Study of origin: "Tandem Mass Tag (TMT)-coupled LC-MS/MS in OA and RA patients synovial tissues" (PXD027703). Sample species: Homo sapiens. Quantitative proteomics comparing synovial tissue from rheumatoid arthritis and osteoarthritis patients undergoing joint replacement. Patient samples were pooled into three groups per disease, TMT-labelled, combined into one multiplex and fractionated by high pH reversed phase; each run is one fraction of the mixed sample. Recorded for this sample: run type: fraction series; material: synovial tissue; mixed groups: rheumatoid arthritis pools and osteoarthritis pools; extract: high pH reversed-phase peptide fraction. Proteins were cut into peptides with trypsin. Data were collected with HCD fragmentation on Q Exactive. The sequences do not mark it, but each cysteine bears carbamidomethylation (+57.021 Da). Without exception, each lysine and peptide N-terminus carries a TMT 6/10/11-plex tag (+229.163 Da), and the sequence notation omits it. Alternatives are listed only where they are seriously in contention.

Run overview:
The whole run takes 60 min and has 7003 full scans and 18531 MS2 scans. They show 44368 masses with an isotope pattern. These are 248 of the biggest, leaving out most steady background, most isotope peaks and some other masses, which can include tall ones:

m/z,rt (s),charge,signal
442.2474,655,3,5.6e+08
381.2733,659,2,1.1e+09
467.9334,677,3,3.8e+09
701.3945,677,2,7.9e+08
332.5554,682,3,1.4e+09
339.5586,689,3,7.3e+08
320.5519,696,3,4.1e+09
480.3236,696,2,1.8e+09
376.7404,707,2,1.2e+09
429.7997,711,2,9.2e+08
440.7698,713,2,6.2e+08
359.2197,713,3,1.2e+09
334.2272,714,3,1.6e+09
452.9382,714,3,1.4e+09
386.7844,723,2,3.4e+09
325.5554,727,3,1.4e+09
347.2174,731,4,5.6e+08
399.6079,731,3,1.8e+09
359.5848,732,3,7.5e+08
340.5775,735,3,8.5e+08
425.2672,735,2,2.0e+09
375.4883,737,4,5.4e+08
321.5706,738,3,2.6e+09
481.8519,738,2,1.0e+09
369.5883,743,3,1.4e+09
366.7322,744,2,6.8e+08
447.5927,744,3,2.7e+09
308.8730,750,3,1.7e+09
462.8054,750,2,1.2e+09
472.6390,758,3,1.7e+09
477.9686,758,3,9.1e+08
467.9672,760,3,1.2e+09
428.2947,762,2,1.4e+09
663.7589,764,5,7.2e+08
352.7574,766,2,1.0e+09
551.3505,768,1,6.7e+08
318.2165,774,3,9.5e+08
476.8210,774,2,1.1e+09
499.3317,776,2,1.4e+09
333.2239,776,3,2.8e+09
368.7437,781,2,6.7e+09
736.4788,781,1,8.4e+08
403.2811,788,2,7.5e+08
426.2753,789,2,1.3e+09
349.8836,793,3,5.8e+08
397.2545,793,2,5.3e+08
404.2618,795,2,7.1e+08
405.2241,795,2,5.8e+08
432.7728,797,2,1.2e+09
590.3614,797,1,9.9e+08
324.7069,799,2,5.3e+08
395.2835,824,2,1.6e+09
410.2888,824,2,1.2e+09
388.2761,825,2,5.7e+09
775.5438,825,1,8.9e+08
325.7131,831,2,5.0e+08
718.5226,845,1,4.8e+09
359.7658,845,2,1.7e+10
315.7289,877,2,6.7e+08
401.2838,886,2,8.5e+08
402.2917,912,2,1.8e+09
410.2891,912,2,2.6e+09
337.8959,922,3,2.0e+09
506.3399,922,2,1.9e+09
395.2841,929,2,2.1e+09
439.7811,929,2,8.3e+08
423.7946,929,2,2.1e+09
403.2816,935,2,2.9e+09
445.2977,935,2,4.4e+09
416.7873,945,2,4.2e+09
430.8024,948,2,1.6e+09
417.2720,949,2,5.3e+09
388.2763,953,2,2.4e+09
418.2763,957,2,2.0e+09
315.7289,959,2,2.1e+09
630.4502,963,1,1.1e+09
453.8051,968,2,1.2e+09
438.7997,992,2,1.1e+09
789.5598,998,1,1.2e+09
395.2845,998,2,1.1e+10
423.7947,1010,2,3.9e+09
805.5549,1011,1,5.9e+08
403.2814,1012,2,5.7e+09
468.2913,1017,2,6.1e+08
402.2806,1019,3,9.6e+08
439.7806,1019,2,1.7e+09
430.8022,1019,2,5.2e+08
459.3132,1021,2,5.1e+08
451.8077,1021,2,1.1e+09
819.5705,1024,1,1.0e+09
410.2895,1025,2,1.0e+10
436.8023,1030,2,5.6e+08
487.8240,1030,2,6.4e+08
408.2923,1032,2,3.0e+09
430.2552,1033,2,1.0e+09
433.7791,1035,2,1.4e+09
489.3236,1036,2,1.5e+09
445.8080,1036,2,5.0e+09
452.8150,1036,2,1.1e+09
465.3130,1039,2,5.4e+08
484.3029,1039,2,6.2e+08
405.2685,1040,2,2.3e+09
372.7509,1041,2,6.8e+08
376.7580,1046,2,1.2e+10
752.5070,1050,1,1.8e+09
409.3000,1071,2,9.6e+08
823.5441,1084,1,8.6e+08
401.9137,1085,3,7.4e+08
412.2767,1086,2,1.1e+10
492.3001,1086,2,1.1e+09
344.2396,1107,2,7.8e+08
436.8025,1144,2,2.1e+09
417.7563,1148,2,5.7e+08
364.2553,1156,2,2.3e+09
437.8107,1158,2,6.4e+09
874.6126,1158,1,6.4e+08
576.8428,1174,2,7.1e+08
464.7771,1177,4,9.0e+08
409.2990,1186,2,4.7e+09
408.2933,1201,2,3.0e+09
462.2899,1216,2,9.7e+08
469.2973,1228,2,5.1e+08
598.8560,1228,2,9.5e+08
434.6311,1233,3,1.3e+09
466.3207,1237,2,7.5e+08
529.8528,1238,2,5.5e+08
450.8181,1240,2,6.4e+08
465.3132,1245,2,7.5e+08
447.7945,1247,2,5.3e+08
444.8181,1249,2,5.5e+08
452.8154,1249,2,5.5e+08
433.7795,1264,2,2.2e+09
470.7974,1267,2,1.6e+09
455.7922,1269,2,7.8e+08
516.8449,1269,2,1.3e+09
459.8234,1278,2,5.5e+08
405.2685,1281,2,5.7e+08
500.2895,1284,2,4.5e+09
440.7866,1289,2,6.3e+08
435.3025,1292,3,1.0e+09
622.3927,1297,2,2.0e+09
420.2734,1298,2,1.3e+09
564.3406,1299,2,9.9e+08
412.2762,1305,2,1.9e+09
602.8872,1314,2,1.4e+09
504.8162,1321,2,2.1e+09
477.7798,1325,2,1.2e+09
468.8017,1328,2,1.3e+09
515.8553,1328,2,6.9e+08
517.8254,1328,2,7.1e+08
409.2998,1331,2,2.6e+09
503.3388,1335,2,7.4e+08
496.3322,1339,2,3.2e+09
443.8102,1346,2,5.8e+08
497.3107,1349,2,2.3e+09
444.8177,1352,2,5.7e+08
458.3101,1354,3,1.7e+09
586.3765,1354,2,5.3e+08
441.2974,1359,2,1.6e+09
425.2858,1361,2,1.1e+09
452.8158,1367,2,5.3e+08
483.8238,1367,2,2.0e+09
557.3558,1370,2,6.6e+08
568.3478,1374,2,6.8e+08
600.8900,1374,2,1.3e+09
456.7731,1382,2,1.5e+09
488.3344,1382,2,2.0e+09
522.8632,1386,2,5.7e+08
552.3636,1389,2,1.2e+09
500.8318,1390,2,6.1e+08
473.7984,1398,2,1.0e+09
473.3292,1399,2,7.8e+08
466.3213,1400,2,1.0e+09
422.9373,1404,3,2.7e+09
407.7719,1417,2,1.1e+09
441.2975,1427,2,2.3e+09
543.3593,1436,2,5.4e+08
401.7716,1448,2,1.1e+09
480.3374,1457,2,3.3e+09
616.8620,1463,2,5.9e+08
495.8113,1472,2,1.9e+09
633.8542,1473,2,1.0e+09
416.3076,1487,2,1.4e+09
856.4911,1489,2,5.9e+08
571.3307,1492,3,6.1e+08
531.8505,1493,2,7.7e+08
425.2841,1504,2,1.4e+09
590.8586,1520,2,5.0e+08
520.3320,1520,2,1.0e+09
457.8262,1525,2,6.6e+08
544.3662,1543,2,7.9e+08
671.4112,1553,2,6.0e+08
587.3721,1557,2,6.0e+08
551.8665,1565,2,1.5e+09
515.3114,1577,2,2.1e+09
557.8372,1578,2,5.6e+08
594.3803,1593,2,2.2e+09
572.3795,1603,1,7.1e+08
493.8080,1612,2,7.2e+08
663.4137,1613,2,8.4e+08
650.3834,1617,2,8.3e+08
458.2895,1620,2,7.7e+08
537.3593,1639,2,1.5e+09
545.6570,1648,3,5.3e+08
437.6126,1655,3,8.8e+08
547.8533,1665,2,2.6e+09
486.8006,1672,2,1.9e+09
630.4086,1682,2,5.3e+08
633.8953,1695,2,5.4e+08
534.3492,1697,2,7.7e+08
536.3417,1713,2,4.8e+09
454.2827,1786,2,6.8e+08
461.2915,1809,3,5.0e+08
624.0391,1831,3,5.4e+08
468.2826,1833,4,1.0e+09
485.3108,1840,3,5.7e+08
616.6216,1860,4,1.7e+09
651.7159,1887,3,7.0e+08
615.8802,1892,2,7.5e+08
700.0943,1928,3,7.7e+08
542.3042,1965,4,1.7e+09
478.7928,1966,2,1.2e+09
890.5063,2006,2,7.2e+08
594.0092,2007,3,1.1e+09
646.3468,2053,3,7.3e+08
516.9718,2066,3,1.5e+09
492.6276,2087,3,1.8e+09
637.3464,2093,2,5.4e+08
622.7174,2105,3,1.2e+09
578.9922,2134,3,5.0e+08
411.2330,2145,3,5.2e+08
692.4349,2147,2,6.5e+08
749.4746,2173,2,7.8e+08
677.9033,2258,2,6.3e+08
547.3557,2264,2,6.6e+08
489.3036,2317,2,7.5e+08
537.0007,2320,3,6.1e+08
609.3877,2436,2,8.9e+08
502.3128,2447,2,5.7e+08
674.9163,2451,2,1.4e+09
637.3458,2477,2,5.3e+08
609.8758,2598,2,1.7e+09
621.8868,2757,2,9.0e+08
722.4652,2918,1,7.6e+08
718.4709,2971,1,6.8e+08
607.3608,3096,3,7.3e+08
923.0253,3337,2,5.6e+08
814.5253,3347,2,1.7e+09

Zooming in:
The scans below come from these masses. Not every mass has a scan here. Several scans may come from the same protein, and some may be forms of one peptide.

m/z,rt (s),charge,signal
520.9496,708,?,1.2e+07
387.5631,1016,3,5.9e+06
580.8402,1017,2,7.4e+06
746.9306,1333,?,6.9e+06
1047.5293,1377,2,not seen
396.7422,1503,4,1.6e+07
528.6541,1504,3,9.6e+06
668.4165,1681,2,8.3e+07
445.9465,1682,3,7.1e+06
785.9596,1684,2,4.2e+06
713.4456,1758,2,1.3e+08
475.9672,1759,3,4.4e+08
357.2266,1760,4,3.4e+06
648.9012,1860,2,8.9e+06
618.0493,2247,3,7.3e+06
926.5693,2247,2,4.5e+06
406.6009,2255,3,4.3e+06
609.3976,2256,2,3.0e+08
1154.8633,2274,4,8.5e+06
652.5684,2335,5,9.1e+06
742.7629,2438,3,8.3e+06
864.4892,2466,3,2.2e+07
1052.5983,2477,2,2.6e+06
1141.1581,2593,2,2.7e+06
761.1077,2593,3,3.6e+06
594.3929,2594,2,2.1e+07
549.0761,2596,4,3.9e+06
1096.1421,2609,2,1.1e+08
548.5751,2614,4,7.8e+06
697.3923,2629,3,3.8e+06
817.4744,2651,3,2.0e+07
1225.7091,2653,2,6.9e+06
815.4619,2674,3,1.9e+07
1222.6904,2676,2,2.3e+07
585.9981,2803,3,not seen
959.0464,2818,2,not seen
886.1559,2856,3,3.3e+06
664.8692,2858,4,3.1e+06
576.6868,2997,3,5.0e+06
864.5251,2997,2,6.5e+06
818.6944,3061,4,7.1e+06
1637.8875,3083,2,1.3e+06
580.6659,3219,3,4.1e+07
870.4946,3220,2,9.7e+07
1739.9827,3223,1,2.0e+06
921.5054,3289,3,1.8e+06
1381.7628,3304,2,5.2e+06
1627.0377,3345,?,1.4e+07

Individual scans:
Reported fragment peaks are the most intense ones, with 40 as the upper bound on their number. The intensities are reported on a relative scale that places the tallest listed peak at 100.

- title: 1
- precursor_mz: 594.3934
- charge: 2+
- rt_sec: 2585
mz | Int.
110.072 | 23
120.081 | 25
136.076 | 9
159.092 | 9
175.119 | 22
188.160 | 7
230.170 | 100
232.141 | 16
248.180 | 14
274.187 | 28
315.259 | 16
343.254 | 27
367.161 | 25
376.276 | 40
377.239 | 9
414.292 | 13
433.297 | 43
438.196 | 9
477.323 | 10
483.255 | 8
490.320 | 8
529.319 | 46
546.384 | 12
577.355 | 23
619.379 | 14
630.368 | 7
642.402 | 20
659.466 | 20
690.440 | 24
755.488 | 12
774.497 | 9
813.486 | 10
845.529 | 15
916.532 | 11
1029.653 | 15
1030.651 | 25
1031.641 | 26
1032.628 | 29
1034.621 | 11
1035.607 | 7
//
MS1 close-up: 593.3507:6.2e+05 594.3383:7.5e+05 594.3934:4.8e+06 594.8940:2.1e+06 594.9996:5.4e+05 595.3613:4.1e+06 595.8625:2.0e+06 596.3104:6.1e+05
Annotation:
y1 +K	376.28
y2 +G	433.30
y3 +L	546.38
y4 +L	659.47
y5 +D	774.50
y6 +A	845.53
b1 +L	343.25
b2 +A	414.29
b3 +D	529.32
b4 +L	642.40
b5 +L	755.49
a1	315.26
intact tag	230.17
Match: LADLLGK
Assignment confidence: 0.99
Likely co-fragmented peptide: FLSLPEVR/2 at m/z 595.36, with y1 175.12, y2 274.19, b2 490.32, b3 577.36, b4 690.44, y7 813.49, b6 916.53

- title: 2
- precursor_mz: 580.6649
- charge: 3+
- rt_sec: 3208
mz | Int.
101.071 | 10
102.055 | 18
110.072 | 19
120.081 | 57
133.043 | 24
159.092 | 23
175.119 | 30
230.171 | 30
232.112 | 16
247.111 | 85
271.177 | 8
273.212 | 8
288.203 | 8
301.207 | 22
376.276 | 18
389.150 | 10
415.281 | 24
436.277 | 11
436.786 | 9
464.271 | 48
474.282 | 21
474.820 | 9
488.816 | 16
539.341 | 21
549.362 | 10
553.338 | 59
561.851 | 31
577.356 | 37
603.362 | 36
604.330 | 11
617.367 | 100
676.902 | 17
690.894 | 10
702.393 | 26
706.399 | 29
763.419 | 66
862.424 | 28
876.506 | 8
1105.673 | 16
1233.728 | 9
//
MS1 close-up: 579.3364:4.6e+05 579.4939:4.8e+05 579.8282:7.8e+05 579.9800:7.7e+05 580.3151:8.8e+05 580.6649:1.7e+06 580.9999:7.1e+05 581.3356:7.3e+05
Annotation:
y2 +PM	247.11
b3^2 +KIE	415.28
b4^2 +F	488.82
b5 +E	1105.67
b5^2	553.34
b6 +Q	1233.73
b6^2	617.37
b7^2 +F	690.89
imm. Q	101.07
imm. E	102.06
imm. F	120.08
intact tag	230.17
Match: KIEFEQFLPM
Assignment confidence: 0.99

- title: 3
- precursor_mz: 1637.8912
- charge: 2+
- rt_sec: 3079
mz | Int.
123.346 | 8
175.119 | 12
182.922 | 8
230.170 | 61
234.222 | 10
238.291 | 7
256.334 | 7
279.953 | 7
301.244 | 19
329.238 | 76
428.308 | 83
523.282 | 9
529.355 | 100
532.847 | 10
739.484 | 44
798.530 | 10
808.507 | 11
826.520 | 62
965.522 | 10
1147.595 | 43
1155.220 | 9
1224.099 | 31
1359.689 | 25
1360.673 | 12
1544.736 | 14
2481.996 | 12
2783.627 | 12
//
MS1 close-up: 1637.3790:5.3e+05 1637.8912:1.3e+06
Annotation:
y1 +R	175.12
y10	1147.60
y12 +PD	1359.69
b1 +V	329.24
b2 +V	428.31
b3 +T	529.36
b5 +PL	739.48
b6 +S	826.52
b6-H2O	808.51
a1	301.24
a6	798.53
intact tag	230.17
Match: VVTPLSPPTNLHLEANPDTGVLTVSWER with an M+3 precursor
Assignment confidence: 0.85

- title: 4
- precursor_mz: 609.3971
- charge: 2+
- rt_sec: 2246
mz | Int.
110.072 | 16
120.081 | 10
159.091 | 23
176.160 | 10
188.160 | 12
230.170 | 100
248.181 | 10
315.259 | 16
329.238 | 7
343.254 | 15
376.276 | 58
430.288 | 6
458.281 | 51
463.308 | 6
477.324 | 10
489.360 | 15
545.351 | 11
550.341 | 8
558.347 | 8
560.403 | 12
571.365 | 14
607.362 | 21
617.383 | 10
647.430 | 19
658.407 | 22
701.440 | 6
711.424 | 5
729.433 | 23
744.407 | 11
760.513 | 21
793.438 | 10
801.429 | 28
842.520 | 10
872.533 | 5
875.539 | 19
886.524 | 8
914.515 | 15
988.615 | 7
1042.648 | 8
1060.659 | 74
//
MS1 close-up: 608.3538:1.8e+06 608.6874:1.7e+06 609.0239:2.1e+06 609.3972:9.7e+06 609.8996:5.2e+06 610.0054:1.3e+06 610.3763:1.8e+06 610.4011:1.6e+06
Annotation:
y1 +K	376.28
y2 +L	489.36
y3 +A	560.40
y4 +S	647.43
y5 +L	760.51
y6 +D	875.54
b1 +L	343.25
b2 +D	458.28
b3 +L	571.37
b5 +SA	729.43
b6 +L	842.52
b5-H2O	711.42
a1	315.26
a2	430.29
a5	701.44
intact tag	230.17
Match: LDLSALK
Assignment confidence: 0.45
Not ruled out: IDLSAIK - 0.45
The sequence fits with Ile and with Leu.

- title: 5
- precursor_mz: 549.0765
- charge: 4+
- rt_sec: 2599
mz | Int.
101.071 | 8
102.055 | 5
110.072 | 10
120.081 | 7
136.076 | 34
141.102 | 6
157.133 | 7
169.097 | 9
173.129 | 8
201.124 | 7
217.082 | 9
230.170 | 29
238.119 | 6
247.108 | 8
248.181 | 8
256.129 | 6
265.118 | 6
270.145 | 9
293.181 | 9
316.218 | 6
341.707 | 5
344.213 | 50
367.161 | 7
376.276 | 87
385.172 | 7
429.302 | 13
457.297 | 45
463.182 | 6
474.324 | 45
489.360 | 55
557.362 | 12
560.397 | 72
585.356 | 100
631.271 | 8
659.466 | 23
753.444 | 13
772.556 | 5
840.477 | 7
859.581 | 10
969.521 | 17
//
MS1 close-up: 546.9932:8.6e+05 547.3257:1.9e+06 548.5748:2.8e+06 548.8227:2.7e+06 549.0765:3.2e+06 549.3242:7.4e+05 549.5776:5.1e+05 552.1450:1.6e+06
Annotation:
y1 +K	376.28
y2 +I	489.36
y3 +A	560.40
y4 +V	659.47
y5 +L	772.56
y6 +S	859.58
b1 +N	344.21
b2 +L	457.30
b3 +Q	585.36
b5 +PA	753.44
b6 +S	840.48
b7 +E	969.52
a1	316.22
a2	429.30
a3	557.36
int PA-CO	141.10
int PA	169.10
int TV-CO	173.13
int TV	201.12
int SE	217.08
int PAS-H2O	238.12
int YT-H2O	247.11
int PAS	256.13
int YT	265.12
int PASE	385.17
imm. Q	101.07
imm. E	102.06
imm. Y	136.08
intact tag	230.17
Match: NLQPASEYTVSLVAIK with an M+2 precursor
Assignment confidence: 0.99

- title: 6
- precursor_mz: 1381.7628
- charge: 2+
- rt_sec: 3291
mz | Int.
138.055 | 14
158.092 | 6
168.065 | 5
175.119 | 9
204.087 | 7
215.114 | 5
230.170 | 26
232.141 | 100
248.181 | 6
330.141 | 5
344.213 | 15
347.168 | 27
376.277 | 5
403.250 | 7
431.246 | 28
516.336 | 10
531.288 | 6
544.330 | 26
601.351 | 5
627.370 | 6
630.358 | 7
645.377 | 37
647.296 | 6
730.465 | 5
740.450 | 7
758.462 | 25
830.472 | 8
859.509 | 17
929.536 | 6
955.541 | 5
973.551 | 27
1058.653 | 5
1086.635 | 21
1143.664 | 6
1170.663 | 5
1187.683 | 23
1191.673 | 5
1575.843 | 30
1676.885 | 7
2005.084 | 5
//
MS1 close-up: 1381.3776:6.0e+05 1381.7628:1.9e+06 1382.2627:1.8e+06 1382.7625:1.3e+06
Annotation:
y1 +R	175.12
y2 +G	232.14
y3 +N[+0.9840]	347.17
y5 +AL	531.29
y6 +V	630.36
y8 +SI	830.47
y9 +V	929.54
y11 +YV	1191.67
y15	1575.84
y16 +T	1676.89
b1 +N	344.21
b2 +S	431.25
b3 +I	544.33
b4 +T	645.38
b5 +L	758.46
b6 +T	859.51
b7 +N	973.55
b8 +L	1086.64
b9 +T	1187.68
y1-NH3	158.09
y2-NH3	215.11
y3-NH3	330.14
b4-H2O	627.37
b5-H2O	740.45
b7-H2O	955.54
b9-NH3	1170.66
a2	403.25
a3	516.34
a5	730.47
intact tag	230.17
Match: NSITLTNLTPGTEYVVSIVALN[+0.9840]GR
Assignment confidence: 0.99

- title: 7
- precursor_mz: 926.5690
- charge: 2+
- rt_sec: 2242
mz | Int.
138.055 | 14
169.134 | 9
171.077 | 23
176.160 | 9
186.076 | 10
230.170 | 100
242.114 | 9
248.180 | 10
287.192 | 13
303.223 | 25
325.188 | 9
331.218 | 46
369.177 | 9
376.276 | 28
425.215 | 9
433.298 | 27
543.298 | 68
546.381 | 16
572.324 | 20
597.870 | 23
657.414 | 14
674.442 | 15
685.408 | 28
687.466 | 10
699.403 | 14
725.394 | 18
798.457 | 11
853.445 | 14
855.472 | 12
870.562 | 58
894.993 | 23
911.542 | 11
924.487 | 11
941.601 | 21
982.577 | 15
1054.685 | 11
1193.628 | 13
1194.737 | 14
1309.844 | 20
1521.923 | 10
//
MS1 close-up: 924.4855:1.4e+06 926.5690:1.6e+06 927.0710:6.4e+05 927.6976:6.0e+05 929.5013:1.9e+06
Annotation:
y1 +K	376.28
y2 +G	433.30
y3 +L	546.38
y4 +Q	674.44
y6 +PV	870.56
y7 +A	941.60
y8 +L	1054.69
y11 +GVV	1309.84
y13 +PN[+0.9840]	1521.92
b1 +T	331.22
b3 +PN[+0.9840]	543.30
b6 +GVV	798.46
b7 +L	911.54
b8 +A	982.58
y4-NH3	657.41
a1	303.22
int PVQ	325.19
int PN[+0.9840]GV	369.18
intact tag	230.17
Match: TPN[+0.9840]GVVLAPVQLGK
Assignment confidence: 0.98

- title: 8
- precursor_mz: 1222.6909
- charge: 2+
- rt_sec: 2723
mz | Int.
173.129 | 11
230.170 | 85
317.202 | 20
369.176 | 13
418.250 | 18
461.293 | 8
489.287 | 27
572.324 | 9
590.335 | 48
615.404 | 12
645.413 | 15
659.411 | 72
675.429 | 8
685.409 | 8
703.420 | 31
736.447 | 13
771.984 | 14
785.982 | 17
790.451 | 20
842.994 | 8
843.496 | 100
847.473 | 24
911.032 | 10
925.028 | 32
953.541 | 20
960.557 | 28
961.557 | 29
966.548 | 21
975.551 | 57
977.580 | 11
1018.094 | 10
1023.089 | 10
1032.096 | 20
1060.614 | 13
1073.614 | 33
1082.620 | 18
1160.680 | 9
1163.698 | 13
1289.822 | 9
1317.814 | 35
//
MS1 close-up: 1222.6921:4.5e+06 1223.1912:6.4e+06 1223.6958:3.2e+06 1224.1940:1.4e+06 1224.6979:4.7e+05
Annotation:
b1 +S	317.20
b2 +T	418.25
b3 +A	489.29
b4 +T	590.34
b5 +I	703.42
b6 +S	790.45
b7 +G	847.47
b8 +L	960.56
b9 +K	1317.81
b9^2	659.41
b11^2 +PG	736.45
b12^2 +V	785.98
b13^2 +D	843.50
b14^2 +Y	925.03
b15^2 +T	975.55
b16^2 +I	1032.10
b17^2 +T	1082.62
b4-H2O	572.32
b5-H2O	685.41
b15-H2O^2	966.55
b16-H2O^2	1023.09
b17-H2O^2	1073.61
a3	461.29
a9	1289.82
int PGVD	369.18
int SGLK	615.40
intact tag	230.17
b8+i	961.56
Match: STATISGLKPGVDYTITVY
Assignment confidence: 0.99

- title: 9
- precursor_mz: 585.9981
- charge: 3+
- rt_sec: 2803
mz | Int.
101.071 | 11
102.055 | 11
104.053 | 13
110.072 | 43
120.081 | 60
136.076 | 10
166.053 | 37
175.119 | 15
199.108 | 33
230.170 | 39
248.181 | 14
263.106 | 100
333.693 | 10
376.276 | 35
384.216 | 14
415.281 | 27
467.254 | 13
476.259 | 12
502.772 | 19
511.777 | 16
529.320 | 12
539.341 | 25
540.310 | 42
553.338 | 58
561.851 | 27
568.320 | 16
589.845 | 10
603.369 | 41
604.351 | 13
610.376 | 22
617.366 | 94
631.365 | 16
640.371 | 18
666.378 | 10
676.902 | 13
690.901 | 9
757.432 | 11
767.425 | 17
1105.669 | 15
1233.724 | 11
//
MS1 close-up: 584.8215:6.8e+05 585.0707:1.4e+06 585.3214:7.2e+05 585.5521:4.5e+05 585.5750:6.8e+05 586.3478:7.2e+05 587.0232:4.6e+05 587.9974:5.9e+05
Against scan 2, the neutral mass is about 16.00 Da heavier. Shared peaks include that scan's b3^2, b5, b5^2, b6, b6^2 and b7^2. Shifted by that mass: scan 2's y2 to 263.11.
Annotation:
y1 +M[+15.9949]	166.05
y2 +P	263.11
b3^2 +KIE	415.28
b5 +FE	1105.67
b5^2	553.34
b6 +Q	1233.72
b6^2	617.37
b7^2 +F	690.90
y2-CH4SO	199.11
imm. Q	101.07
imm. E	102.06
imm. M	104.05
imm. F	120.08
intact tag	230.17
Match: KIEFEQFLPM[+15.9949]
Assignment confidence: 0.98

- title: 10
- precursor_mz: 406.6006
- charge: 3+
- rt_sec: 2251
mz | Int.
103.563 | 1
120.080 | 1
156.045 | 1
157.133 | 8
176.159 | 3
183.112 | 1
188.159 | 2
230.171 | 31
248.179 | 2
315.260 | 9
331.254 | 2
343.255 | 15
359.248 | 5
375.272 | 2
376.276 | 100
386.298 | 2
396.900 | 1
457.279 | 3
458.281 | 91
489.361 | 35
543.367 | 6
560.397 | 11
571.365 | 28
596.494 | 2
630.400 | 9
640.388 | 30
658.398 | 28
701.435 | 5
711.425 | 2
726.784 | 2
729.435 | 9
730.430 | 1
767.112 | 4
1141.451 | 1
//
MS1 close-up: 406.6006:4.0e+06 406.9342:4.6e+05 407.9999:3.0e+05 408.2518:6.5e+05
Annotation:
y1 +K	376.28
y2 +L	489.36
y3 +A	560.40
b1 +L	343.26
b2 +D	458.28
b3 +L	571.37
b4 +S	658.40
b5 +A	729.44
y1-NH3	359.25
y4-NH3	630.40
b4-H2O	640.39
b5-H2O	711.43
a1	315.26
a3	543.37
intact tag	230.17
Match: LDLSALK
Assignment confidence: 0.45
Not ruled out: IDLSAIK - 0.45
The sequence fits with Ile and with Leu.

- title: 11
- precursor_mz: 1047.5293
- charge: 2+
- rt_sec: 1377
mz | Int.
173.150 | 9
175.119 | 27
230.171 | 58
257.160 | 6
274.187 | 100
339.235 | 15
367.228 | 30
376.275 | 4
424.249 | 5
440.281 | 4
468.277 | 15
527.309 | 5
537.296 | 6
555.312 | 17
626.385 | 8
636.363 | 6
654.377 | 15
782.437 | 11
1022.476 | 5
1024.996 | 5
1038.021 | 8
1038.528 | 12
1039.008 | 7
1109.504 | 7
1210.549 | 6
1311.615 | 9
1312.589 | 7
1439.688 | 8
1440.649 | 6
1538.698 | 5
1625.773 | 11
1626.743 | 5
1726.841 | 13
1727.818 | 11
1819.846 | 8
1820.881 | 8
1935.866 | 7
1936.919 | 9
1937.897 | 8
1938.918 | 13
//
Annotation:
y1 +R	175.12
y2 +V	274.19
y10	1022.48
y11 +S	1109.50
y12 +T	1210.55
y13 +T	1311.62
y14 +Q	1439.69
y16 +SV	1625.77
y17 +T	1726.84
b1 +H	367.23
b2 +T	468.28
b3 +S	555.31
b4 +V	654.38
b5 +Q	782.44
b16	1819.85
y2-NH3	257.16
b3-H2O	537.30
b4-H2O	636.36
a1	339.24
a2	440.28
a3	527.31
a4	626.39
precursor-H2O^2	1038.02
precursor-NH3^2	1038.53
intact tag	230.17
Match: HTSVQTTSSGSGPFTDVR with an M+1 precursor
Assignment confidence: 0.99

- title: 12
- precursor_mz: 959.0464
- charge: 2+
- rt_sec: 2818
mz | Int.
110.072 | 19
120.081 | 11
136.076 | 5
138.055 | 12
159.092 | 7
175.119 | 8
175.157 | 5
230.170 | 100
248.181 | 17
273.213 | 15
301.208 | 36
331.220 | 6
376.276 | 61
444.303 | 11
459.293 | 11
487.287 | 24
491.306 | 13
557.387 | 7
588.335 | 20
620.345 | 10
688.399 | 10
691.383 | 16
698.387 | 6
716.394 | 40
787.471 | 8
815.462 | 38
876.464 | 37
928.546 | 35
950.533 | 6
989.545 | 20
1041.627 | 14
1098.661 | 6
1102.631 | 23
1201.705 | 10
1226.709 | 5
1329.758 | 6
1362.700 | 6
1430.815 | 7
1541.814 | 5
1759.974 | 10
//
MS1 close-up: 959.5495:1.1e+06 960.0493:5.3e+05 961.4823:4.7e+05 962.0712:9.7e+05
Annotation:
y1 +K	376.28
y2 +D	491.31
y3 +E	620.35
y4 +A	691.38
y6 +GQ	876.46
y7 +L	989.55
y8 +L	1102.63
y9 +V	1201.71
y10 +Q	1329.76
y11 +T	1430.82
b1 +A	301.21
b2 +W	487.29
b3 +T	588.34
b4 +Q	716.39
b5 +V	815.46
b6 +L	928.55
b7 +L	1041.63
b8 +G	1098.66
b9 +Q	1226.71
b12 +AED	1541.81
b4-H2O	698.39
a1	273.21
a2	459.29
a4	688.40
a5	787.47
precursor-NH3^2	950.53
imm. W	159.09
intact tag	230.17
Match: AWTQVLLGQAEDK
Assignment confidence: 0.99

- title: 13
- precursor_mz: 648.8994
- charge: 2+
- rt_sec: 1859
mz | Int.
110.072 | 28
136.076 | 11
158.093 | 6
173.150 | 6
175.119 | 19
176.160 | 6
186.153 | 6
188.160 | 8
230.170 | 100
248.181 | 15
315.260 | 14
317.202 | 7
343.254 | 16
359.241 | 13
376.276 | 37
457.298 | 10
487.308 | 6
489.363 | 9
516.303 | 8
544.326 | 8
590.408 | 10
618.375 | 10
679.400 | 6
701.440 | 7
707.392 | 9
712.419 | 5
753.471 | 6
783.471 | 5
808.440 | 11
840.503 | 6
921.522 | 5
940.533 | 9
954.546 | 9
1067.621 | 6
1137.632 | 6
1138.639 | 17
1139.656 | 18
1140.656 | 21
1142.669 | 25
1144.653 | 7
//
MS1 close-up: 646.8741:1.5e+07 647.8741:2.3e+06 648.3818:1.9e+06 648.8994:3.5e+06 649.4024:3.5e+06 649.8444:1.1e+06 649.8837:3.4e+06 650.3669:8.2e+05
Annotation:
y1 +K	376.28
y2 +I	489.36
y3 +T	590.41
y4 +Y	753.47
y5 +S	840.50
y6 +N	954.55
b1 +L	343.25
b2 +N	457.30
b3 +S	544.33
b4 +Y	707.39
b5 +T	808.44
b6 +I	921.52
a1	315.26
a4	679.40
imm. Y	136.08
intact tag	230.17
Match: LNSYTIK
Assignment confidence: 0.99

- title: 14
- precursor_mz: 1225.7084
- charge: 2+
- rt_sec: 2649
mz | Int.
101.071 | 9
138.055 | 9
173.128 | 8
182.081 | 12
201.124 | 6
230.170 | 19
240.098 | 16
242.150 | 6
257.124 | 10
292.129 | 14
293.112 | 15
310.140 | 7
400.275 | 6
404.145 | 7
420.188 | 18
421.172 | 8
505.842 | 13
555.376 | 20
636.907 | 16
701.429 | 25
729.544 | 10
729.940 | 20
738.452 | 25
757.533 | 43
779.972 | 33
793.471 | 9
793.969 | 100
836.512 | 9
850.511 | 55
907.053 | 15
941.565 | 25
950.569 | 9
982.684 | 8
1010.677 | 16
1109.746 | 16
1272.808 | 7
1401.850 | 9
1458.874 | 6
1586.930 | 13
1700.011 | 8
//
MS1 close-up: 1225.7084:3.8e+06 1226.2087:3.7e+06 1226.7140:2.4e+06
Annotation:
y1 +Y	182.08
y2 +Q	310.14
b2 +GL	400.28
b3 +K	757.53
b6 +PGV	1010.68
b7 +V	1109.75
b8 +Y	1272.81
b9 +E	1401.85
b9^2	701.43
b10 +G	1458.87
b10^2	729.94
b11 +Q	1586.93
b11^2	793.97
b12 +L	1700.01
b12^2	850.51
b13^2 +I	907.05
b14^2 +S	950.57
y2-H2O	292.13
y2-NH3	293.11
y3-H2O	420.19
y3-NH3	421.17
b14-H2O^2	941.57
a3	729.54
a6	982.68
int IS-CO	173.13
int IS	201.12
int QL	242.15
int QQ	257.12
imm. Q	101.07
intact tag	230.17
Match: GLKPGVVYEGQLISIQQY
Assignment confidence: 0.99

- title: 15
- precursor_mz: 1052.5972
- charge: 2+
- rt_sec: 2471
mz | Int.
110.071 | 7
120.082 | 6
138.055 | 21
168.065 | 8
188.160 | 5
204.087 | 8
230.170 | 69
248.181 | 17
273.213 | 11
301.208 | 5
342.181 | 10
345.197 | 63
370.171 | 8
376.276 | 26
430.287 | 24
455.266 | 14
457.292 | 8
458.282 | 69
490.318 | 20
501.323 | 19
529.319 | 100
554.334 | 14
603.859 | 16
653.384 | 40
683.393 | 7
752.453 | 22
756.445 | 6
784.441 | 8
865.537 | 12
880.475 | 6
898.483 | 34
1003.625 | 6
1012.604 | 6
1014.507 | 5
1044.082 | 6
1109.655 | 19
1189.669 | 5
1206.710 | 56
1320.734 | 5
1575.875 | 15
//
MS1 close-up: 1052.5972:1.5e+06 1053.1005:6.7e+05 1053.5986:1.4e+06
Annotation:
y1 +K	376.28
y2 +N	490.32
y3 +Y	653.38
y4 +V	752.45
y5 +L	865.54
y6 +F	1012.60
y7 +P	1109.66
y8 +P	1206.71
y8^2	603.86
y12	1575.88
b1 +D	345.20
b2 +L	458.28
b3 +A	529.32
b5 +PG	683.39
b6 +T	784.44
b7 +N	898.48
b7-H2O	880.48
a2	430.29
a3	501.32
a6	756.45
precursor-NH3^2	1044.08
int PPF	342.18
int PGTN	370.17
int PPFL	455.27
int PPFLV	554.33
imm. F	120.08
intact tag	230.17
Match: DLAPGTNPPFLVYNK
Assignment confidence: 0.99

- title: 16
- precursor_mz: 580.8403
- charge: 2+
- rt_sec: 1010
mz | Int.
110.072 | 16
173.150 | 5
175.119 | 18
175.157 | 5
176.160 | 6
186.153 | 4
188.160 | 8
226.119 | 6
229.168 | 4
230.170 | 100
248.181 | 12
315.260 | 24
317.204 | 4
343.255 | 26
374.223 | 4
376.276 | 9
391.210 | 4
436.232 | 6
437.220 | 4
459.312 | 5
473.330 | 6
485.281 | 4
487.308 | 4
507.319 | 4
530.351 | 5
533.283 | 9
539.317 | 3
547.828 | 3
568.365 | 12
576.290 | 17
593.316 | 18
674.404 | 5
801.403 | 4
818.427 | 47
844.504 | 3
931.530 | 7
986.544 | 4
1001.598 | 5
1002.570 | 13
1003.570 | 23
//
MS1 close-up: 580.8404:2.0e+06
Annotation:
y1 +R	175.12
y5	593.32
y7 +PQ	818.43
b1 +L	343.26
b3 +PQ	568.37
y5-NH3	576.29
y7-NH3	801.40
a1	315.26
int PQ	226.12
imm. H	110.07
intact tag	230.17
Match: LPQPPSHR
Assignment confidence: 0.90

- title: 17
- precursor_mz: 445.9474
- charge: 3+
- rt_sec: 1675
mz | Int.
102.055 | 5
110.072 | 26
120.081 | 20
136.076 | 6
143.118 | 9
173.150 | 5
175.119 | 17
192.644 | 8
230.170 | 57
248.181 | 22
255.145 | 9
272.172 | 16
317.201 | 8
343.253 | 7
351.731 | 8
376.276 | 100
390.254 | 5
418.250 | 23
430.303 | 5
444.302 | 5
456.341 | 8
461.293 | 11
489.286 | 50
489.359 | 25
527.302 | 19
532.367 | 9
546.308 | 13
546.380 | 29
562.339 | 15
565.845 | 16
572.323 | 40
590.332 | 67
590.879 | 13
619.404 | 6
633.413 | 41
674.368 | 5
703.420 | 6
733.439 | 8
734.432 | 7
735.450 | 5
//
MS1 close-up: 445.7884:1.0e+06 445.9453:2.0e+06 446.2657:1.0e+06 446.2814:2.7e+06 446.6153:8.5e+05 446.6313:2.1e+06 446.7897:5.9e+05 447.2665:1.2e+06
Compared with scan 8, the neutral mass is about 1108.55 Da lighter. Recurring here: scan 8's b1, b2, b3, b4 and b5.
Annotation:
y1 +K	376.28
y2 +L	489.36
y3 +G	546.38
y4 +S	633.41
b1 +S	317.20
b2 +T	418.25
b3 +A	489.29
b4 +T	590.33
b5 +I	703.42
b4-H2O	572.32
a2	390.25
a3	461.29
a4	562.34
intact tag	230.17
Match: STATISGLK
Assignment confidence: 0.99

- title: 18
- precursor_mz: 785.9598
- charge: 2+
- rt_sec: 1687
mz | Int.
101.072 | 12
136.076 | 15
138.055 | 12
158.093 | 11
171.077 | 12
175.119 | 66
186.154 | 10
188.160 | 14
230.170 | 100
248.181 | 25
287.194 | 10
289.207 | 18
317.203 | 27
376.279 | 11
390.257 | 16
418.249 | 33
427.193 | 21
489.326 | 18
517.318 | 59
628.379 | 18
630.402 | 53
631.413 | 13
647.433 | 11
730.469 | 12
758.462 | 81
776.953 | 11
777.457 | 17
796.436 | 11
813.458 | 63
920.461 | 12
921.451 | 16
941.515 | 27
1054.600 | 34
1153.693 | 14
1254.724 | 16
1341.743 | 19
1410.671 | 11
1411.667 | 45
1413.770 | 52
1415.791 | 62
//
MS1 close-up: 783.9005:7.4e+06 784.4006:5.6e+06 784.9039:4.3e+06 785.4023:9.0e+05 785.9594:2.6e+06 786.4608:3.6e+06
Annotation:
y1 +R	175.12
y7	813.46
y8 +Q	941.52
y9 +L	1054.60
y11 +TV	1254.72
b1 +S	317.20
b2 +T	418.25
b3 +V	517.32
b4 +L	630.40
b5 +Q	758.46
y1-NH3	158.09
y7-NH3	796.44
a1	289.21
a2	390.26
a3	489.33
a5	730.47
precursor-H2O^2	776.95
int QPSN	427.19
imm. Q	101.07
intact tag	230.17
precursor-H2O^2+i	777.46
Match: STVLQPSNQVLR
Assignment confidence: 0.99

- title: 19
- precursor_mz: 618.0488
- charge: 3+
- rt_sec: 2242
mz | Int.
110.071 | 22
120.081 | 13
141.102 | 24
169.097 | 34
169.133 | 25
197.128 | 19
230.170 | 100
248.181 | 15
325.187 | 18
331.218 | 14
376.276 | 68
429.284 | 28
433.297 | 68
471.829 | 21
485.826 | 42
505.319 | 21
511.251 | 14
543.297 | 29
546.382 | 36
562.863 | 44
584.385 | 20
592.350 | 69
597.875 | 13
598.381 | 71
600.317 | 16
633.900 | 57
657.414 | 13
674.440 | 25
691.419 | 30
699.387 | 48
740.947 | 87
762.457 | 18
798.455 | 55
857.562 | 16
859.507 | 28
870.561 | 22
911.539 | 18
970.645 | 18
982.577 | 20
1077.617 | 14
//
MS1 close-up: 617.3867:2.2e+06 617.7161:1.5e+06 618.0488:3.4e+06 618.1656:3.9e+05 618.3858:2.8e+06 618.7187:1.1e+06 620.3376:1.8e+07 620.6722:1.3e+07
Same neutral mass as scan 7, at another charge and at about the same time. Recurring here: scan 7's b6, b7, b8, y1, y2, y3, y4 and y6.
Annotation:
y1 +K	376.28
y2 +G	433.30
y3 +L	546.38
y4 +Q	674.44
y6 +PV	870.56
b1 +T	331.22
b3 +PN[+0.9840]	543.30
b4 +G	600.32
b5 +V	699.39
b6 +V	798.46
b7 +L	911.54
b8 +A	982.58
y4-NH3	657.41
int PVQ	325.19
intact tag	230.17
Match: TPN[+0.9840]GVVLAPVQLGK
Assignment confidence: 0.98

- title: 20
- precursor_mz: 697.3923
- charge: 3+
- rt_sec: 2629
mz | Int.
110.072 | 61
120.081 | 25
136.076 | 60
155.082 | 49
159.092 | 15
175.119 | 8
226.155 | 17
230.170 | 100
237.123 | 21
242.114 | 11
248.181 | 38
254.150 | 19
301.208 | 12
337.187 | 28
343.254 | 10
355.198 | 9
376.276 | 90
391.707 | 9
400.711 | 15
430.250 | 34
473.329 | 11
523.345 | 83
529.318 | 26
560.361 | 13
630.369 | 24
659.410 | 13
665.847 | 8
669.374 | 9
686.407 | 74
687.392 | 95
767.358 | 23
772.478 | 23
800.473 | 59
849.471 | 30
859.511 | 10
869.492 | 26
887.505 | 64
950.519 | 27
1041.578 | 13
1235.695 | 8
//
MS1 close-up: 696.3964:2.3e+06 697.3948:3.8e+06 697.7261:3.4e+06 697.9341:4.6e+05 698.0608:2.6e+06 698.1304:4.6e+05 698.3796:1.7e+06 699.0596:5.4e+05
Annotation:
y1 +K	376.28
y2 +F	523.35
y3 +Y	686.41
y4 +Y	849.47
y5 +T	950.52
b1 +A	301.21
b2 +E	430.25
b3 +V	529.32
b4 +T	630.37
b5 +G	687.39
b6 +L	800.47
b7 +S	887.51
b9 +PG	1041.58
b5-H2O	669.37
b7-H2O	869.49
a6	772.48
a7	859.51
int PG	155.08
int SPG	242.11
int PGV	254.15
int GLSP	355.20
imm. F	120.08
imm. Y	136.08
intact tag	230.17
Match: AEVTGLSPGVTYYFK
Assignment confidence: 0.99

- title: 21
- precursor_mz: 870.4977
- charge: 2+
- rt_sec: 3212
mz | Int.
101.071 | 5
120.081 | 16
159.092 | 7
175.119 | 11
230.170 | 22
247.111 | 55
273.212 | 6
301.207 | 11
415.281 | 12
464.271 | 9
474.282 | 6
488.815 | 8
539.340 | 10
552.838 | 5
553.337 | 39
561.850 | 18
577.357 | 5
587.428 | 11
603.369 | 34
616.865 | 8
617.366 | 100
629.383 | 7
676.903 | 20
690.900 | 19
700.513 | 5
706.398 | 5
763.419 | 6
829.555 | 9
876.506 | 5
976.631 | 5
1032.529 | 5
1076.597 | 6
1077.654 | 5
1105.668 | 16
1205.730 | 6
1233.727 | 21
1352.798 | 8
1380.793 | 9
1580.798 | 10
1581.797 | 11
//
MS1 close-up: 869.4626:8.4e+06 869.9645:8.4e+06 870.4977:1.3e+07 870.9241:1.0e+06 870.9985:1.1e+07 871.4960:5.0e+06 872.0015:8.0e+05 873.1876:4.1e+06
Same neutral mass as scan 2, at another charge and at about the same time. Shared peaks include that scan's b5, b5^2, b6, b6^2, b7^2 and y2.
Annotation:
y2 +PM	247.11
b1 +K	587.43
b2 +I	700.51
b3 +E	829.56
b4 +F	976.63
b5 +E	1105.67
b5^2	553.34
b6 +Q	1233.73
b6^2	617.37
b7 +F	1380.79
b7^2	690.90
a6	1205.73
a7	1352.80
imm. Q	101.07
imm. F	120.08
intact tag	230.17
Match: KIEFEQFLPM
Assignment confidence: 0.99

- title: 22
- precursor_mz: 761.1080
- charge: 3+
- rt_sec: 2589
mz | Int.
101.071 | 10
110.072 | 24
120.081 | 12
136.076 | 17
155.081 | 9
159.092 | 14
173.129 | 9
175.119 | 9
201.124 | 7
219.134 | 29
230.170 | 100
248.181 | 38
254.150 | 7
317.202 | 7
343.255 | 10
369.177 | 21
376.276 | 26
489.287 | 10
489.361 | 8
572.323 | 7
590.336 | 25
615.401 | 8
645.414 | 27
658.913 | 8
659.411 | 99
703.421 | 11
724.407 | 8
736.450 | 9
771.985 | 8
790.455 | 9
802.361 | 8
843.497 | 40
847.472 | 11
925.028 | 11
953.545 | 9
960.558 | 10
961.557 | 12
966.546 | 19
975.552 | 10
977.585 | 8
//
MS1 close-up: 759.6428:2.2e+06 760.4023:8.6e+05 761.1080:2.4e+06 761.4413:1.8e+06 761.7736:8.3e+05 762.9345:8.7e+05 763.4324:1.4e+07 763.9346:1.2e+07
Relative to scan 8, this peptide measures about 163.07 Da lighter. Shared peaks include that scan's b6, b7, b8, b9^2, b11^2, b13^2, b14^2 and b15^2.
Annotation:
y2 +TV	219.13
b1 +S	317.20
b3 +TA	489.29
b4 +T	590.34
b5 +I	703.42
b6 +S	790.46
b7 +G	847.47
b8 +L	960.56
b9^2 +K	659.41
b11^2 +PG	736.45
b13^2 +VD	843.50
b14^2 +Y	925.03
b15^2 +T	975.55
y2-H2O	201.12
b4-H2O	572.32
b15-H2O^2	966.55
int PG	155.08
int PGV	254.15
int PGVD	369.18
int SGLK	615.40
imm. Y	136.08
intact tag	230.17
b8+i	961.56
Match: STATISGLKPGVDYTITV
Assignment confidence: 0.99

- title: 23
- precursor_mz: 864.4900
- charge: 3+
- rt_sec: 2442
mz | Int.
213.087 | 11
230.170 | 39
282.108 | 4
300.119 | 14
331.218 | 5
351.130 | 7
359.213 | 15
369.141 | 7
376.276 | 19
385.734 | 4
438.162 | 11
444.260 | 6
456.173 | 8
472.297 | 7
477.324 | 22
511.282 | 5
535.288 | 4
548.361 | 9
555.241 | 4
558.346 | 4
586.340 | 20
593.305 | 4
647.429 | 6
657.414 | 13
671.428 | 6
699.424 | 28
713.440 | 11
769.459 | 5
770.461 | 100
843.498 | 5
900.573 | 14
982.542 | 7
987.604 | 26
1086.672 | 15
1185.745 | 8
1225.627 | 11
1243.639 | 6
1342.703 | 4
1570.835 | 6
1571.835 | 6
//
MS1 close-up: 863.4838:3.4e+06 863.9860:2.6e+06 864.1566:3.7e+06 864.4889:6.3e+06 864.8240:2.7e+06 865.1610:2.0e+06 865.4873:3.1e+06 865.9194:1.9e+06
Annotation:
y1 +K	376.28
y2 +T	477.32
y3 +A	548.36
y4 +V	647.43
b1 +E	359.21
b2 +I	472.30
b3 +N	586.34
b4 +L	699.42
b5 +A	770.46
b7 +PD	982.54
b10 +SSS	1243.64
b11 +V	1342.70
y7-CH4SO	900.57
y8-CH4SO	987.60
y9-CH4SO	1086.67
y10-CH4SO	1185.75
b10-H2O	1225.63
a1	331.22
a3	558.35
a4	671.43
int PD	213.09
int PDS-H2O	282.11
int PDS	300.12
intact tag	230.17
Match: EINLAPDSSSVVVSGLM[+15.9949]VATK
Assignment confidence: 0.90

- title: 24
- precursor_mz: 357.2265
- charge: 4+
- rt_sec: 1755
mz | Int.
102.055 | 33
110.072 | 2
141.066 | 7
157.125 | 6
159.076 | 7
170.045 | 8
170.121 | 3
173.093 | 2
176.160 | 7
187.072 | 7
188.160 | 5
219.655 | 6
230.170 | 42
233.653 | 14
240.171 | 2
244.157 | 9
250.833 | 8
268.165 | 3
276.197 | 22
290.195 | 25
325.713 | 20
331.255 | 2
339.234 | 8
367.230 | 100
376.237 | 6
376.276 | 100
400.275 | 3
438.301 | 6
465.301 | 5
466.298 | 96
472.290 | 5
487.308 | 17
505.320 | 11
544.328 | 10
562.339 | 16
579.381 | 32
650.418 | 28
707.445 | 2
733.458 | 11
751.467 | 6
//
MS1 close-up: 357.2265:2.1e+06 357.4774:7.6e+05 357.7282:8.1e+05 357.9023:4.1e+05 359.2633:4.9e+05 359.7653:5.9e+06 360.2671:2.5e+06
Annotation:
y1 +K	376.28
y2 +E	505.32
y3 +G	562.34
b1 +H	367.23
b2 +V	466.30
b2^2	233.65
b3 +L	579.38
b3^2	290.20
b4 +A	650.42
b4^2	325.71
b5 +T	751.47
b5^2	376.24
y2-H2O	487.31
y2-H2O^2	244.16
y3-H2O	544.33
y7-NH3^2	472.29
b5-H2O	733.46
a1	339.23
a2	438.30
int GE-CO	159.08
int AT	173.09
int GE	187.07
imm. E	102.06
imm. H	110.07
intact tag	230.17
Match: HVLATLGEK
Assignment confidence: 0.99

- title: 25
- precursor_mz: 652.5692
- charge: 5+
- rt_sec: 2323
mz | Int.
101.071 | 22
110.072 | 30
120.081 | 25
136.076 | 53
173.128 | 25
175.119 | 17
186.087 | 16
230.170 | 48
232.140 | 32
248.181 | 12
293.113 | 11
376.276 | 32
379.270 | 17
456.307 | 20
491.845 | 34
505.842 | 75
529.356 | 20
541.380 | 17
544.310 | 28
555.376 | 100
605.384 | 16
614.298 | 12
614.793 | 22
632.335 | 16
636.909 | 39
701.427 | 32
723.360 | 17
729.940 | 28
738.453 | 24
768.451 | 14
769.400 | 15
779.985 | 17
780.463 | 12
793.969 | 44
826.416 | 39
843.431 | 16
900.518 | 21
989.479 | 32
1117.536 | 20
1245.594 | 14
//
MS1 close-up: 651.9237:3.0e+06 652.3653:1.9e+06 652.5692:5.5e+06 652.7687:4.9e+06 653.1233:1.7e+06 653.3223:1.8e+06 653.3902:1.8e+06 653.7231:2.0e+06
Annotation:
y1 +R	175.12
y5	632.34
y6 +H	769.40
y7 +G	826.42
y8 +Y	989.48
y9 +Q	1117.54
y10 +Q	1245.59
y12^2 +SI	723.36
b3^2 +GLK	379.27
b5^2 +PG	456.31
b6^2 +V	505.84
b7^2 +V	555.38
b8^2 +Y	636.91
b9^2 +E	701.43
b10^2 +G	729.94
b11^2 +Q	793.97
y10-H2O^2	614.30
y10-NH3^2	614.79
int GQ	186.09
int YE	293.11
imm. Q	101.07
imm. H	110.07
imm. Y	136.08
intact tag	230.17
Match: GLKPGVVYEGQLISIQQYGHQEVTR with an M+1 precursor
Assignment confidence: 0.99

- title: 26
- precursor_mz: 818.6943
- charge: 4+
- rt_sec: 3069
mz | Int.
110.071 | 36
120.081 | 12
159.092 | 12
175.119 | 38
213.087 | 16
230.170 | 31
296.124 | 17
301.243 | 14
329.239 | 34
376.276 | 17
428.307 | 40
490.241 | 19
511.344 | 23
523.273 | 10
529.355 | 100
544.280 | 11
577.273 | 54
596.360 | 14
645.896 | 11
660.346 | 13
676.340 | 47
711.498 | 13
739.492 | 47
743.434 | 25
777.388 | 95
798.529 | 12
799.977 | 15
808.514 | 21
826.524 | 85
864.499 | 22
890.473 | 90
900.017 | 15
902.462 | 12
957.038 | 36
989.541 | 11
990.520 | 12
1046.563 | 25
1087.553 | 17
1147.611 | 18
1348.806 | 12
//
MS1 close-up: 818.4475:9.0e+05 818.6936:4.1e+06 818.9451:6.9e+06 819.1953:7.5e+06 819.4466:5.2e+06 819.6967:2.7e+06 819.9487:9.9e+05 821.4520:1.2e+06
Annotation:
y1 +R	175.12
y3 +WE	490.24
y4 +S	577.27
y5 +V	676.34
y6 +T	777.39
y7 +L	890.47
y8 +V	989.54
y9 +G	1046.56
y10 +T	1147.61
b1 +V	329.24
b2 +V	428.31
b3 +T	529.36
b5 +PL	739.49
b6 +S	826.52
b11	1348.81
b12^2 +H	743.43
b13^2 +L	799.98
b14^2 +E	864.50
b15^2 +A	900.02
b16^2 +N	957.04
b3-H2O	511.34
b6-H2O	808.51
a1	301.24
a5	711.50
a6	798.53
int PD	213.09
int PPTNLH	660.35
imm. H	110.07
imm. W	159.09
intact tag	230.17
Match: VVTPLSPPTNLHLEANPDTGVLTVSWER
Assignment confidence: 0.99

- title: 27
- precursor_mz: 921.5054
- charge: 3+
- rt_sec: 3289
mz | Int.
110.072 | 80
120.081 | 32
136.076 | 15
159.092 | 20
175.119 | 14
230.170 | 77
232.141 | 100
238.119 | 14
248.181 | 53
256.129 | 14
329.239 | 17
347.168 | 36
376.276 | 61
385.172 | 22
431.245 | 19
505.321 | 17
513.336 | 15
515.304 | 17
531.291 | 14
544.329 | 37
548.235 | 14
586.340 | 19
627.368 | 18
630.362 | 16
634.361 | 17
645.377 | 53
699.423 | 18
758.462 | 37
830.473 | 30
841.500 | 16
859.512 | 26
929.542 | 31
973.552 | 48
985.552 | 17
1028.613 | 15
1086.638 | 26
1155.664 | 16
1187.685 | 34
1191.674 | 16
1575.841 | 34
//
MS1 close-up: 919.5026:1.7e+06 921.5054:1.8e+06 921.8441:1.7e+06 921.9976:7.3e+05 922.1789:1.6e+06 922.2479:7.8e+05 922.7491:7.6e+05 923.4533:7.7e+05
The same neutral mass as scan 6, at another charge and at about the same time. Shared peaks include scan 6's y2, y3, y5, y6, y8, y9, y11 and y15.
Annotation:
y1 +R	175.12
y2 +G	232.14
y3 +N[+0.9840]	347.17
y5 +AL	531.29
y6 +V	630.36
y8 +SI	830.47
y9 +V	929.54
y10 +V	1028.61
y11 +Y	1191.67
y15	1575.84
b2 +NS	431.25
b3 +I	544.33
b4 +T	645.38
b5 +L	758.46
b6 +T	859.51
b7 +N	973.55
b8 +L	1086.64
b9 +T	1187.69
b4-H2O	627.37
b6-H2O	841.50
int TPG-H2O	238.12
int TPG	256.13
int PGTE	385.17
int PGTEY	548.24
imm. Y	136.08
intact tag	230.17
Match: NSITLTNLTPGTEYVVSIVALN[+0.9840]GR
Assignment confidence: 0.99

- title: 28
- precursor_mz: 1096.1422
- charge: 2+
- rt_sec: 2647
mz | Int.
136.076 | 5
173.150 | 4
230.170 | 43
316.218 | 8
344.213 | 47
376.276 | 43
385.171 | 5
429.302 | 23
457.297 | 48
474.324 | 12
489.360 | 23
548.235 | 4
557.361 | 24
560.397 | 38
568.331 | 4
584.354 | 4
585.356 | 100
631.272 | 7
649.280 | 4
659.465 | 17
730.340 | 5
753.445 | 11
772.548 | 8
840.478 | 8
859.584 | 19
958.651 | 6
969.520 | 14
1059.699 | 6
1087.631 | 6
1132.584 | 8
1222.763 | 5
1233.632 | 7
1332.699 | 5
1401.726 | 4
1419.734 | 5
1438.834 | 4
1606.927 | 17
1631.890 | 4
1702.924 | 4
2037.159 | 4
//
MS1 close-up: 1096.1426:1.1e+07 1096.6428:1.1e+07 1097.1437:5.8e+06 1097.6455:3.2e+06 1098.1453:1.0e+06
Annotation:
y1 +K	376.28
y2 +I	489.36
y3 +A	560.40
y4 +V	659.47
y5 +L	772.55
y6 +S	859.58
y7 +V	958.65
y8 +T	1059.70
y9 +Y	1222.76
y11 +SE	1438.83
y13 +PA	1606.93
b1 +N	344.21
b2 +L	457.30
b3 +Q	585.36
b5 +PA	753.45
b6 +S	840.48
b7 +E	969.52
b8 +Y	1132.58
b9 +T	1233.63
b10 +V	1332.70
b11 +S	1419.73
b13 +LV	1631.89
b14 +A	1702.92
b3-NH3	568.33
b11-H2O	1401.73
a1	316.22
a2	429.30
a3	557.36
precursor-NH3^2	1087.63
int PASE	385.17
int PASEY	548.24
int PASEYT	649.28
imm. Y	136.08
intact tag	230.17
Match: NLQPASEYTVSLVAIK
Assignment confidence: 0.99

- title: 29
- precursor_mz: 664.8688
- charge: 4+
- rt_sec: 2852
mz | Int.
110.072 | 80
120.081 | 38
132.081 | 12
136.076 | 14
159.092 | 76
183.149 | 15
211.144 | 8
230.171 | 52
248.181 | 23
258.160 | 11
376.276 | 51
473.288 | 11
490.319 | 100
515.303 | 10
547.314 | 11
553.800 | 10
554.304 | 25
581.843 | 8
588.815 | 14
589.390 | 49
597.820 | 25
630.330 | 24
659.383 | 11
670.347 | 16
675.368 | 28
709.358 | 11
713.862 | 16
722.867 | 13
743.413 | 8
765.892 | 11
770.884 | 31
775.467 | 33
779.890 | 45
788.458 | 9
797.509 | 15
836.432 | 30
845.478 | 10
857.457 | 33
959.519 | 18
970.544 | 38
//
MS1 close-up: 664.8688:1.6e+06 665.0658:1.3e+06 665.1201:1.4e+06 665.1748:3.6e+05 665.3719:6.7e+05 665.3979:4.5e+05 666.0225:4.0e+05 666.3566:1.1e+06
Annotation:
y1 +K	376.28
y2 +N	490.32
y3 +V	589.39
y4 +W	775.47
b3 +AVD	515.30
b4 +D	630.33
b5 +L	743.41
b6 +N	857.46
b7 +L	970.54
b8^2 +H	554.30
b9^2 +S	597.82
b11^2 +YS	722.87
b12^2 +N	779.89
b13^2 +L	836.43
y2-NH3	473.29
b9-H2O^2	588.82
b10-H2O^2	670.35
b11-H2O^2	713.86
b12-H2O^2	770.88
int LP-CO	183.15
int LP	211.14
imm. H	110.07
imm. Y	136.08
imm. W	159.09
intact tag	230.17
Match: AVDDLNLHSYSNLPIWVNK
Assignment confidence: 0.99

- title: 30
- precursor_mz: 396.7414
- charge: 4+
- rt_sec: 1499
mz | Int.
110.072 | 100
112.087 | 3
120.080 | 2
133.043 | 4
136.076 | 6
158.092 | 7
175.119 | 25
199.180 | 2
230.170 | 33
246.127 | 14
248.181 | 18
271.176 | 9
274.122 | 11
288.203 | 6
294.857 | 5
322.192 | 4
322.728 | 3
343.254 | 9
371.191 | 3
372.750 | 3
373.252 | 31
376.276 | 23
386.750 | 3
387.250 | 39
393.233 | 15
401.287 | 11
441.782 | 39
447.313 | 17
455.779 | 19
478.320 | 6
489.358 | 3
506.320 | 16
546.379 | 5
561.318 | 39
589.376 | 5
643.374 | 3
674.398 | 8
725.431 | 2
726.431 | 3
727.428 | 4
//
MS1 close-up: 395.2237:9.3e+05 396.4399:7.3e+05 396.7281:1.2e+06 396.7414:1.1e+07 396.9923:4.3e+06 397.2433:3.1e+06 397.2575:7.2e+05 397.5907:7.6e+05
Annotation:
y1 +R	175.12
y2 +I	288.20
y3 +L	401.29
y4 +C	561.32
y5 +I	674.40
b2^2 +KG	322.73
b3^2 +E	387.25
b4^2 +H	455.78
y1-NH3	158.09
y2-NH3	271.18
int IC-CO	246.13
int IC	274.12
imm. H	110.07
imm. R-NH3	112.09
imm. C(cam)	133.04
intact tag	230.17
Match: KGEHICLIR
Assignment confidence: 0.99

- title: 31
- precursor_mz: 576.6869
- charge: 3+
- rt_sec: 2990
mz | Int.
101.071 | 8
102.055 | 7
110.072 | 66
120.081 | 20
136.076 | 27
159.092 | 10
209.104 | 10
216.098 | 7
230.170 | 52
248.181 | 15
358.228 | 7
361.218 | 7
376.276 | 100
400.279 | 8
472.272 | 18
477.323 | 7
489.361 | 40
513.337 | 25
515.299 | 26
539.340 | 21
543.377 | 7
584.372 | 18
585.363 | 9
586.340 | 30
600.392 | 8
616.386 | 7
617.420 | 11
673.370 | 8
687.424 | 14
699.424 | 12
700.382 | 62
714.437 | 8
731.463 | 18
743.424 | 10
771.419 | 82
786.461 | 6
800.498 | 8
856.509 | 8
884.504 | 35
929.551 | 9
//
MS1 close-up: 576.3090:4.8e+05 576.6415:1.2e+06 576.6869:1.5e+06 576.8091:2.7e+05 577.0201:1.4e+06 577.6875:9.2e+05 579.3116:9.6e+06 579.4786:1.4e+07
Annotation:
y1 +K	376.28
y2 +L	489.36
y3 +Q	617.42
y4 +N	731.46
b1 +Q	358.23
b2 +N	472.27
b4 +LD	700.38
b5 +A	771.42
b6 +L	884.50
y3-NH3	600.39
y4-NH3	714.44
a5	743.42
a6	856.51
imm. Q	101.07
intact tag	230.17
Match: QNLDALLNQLK
Assignment confidence: 0.99

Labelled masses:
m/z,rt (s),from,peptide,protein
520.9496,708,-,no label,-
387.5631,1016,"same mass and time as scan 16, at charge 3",LPQPPSHR,DYNC1H1
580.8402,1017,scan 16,LPQPPSHR,DYNC1H1
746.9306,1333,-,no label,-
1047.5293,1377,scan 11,HTSVQTTSSGSGPFTDVR with an M+1 precursor,FN1
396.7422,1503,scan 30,KGEHICLIR,SORBS3
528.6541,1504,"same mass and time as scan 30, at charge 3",KGEHICLIR,SORBS3
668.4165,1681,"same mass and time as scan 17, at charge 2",STATISGLK,FN1
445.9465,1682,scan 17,STATISGLK,FN1
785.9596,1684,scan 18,STVLQPSNQVLR,SORBS3
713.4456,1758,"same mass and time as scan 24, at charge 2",HVLATLGEK,MYL1 (or a close relative)
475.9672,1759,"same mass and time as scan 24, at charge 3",HVLATLGEK,MYL1 (or a close relative)
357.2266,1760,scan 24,HVLATLGEK,MYL1 (or a close relative)
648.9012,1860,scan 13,LNSYTIK,FN1
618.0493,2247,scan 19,TPN[+0.9840]GVVLAPVQLGK,DYNC1H1
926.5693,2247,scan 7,TPN[+0.9840]GVVLAPVQLGK,DYNC1H1
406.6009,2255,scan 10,LDLSALK (I or L uncertain),MYL1 (or a close relative)
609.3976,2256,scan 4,LDLSALK (I or L uncertain),MYL1 (or a close relative)
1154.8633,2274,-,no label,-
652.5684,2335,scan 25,GLKPGVVYEGQLISIQQYGHQEVTR with an M+1 precursor,FN1
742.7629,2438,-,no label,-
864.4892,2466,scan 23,EINLAPDSSSVVVSGLM[+15.9949]VATK,FN1
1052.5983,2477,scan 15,DLAPGTNPPFLVYNK,CLIC2
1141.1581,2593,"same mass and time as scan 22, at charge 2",STATISGLKPGVDYTITV,FN1
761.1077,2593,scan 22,STATISGLKPGVDYTITV,FN1
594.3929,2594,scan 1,LADLLGK,DYNC1H1
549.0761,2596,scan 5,NLQPASEYTVSLVAIK with an M+2 precursor,FN1
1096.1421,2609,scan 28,NLQPASEYTVSLVAIK,FN1
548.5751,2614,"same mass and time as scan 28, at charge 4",NLQPASEYTVSLVAIK,FN1
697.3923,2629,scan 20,AEVTGLSPGVTYYFK,FN1
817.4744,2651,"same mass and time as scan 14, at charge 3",GLKPGVVYEGQLISIQQY,FN1
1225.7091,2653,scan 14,GLKPGVVYEGQLISIQQY,FN1
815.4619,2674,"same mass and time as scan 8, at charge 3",STATISGLKPGVDYTITVY,FN1
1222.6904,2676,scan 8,STATISGLKPGVDYTITVY,FN1
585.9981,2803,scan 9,KIEFEQFLPM[+15.9949],MYL1
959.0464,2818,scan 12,AWTQVLLGQAEDK,DYNC1H1
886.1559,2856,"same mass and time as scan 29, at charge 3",AVDDLNLHSYSNLPIWVNK,DYNC1H1
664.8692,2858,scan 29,AVDDLNLHSYSNLPIWVNK,DYNC1H1
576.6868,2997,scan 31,QNLDALLNQLK,DYNC1H1
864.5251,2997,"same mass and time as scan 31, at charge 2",QNLDALLNQLK,DYNC1H1
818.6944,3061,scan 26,VVTPLSPPTNLHLEANPDTGVLTVSWER,FN1
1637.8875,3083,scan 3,VVTPLSPPTNLHLEANPDTGVLTVSWER with an M+3 precursor,FN1
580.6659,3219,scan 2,KIEFEQFLPM,MYL1
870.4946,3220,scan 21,KIEFEQFLPM,MYL1
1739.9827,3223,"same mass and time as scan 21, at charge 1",KIEFEQFLPM,MYL1
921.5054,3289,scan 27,NSITLTNLTPGTEYVVSIVALN[+0.9840]GR,FN1
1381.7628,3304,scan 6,NSITLTNLTPGTEYVVSIVALN[+0.9840]GR,FN1
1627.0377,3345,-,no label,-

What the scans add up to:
- Scans 1, 7, 12, 16, 19, 29 and 31: 6 peptides of Cytoplasmic dynein 1 heavy chain 1 (DYNC1H1, Q14204). These scans cover residues 884-902, 921-933, 1361-1371, 1604-1610, 2644-2657 and 3133-3140 of its 4646 residues.
- Scans 2, 4, 9, 10, 21 and 24: 3 peptides of Myosin light chain 1/3, skeletal muscle isoform (MYL1, P05976). These scans cover residues 38-44, 107-116 and 154-162 of its 194 residues. 2 of the peptides could also come from a close relative.
- Scans 3, 5, 6, 8, 11, 13, 14, 17, 20, 22, 23, 25, 26, 27 and 28: 12 peptides of Fibronectin (FN1, P02751). These scans cover residues 273-290, 663-694, 962-976, 1055-1070, 1170-1197, 1502-1525, 1592-1610 and 1858-1878 of its 2477 residues.
- Scans 18 and 30: 2 peptides of Vinexin (SORBS3, O60504). These scans cover residues 217-228 and 477-485 of its 671 residues.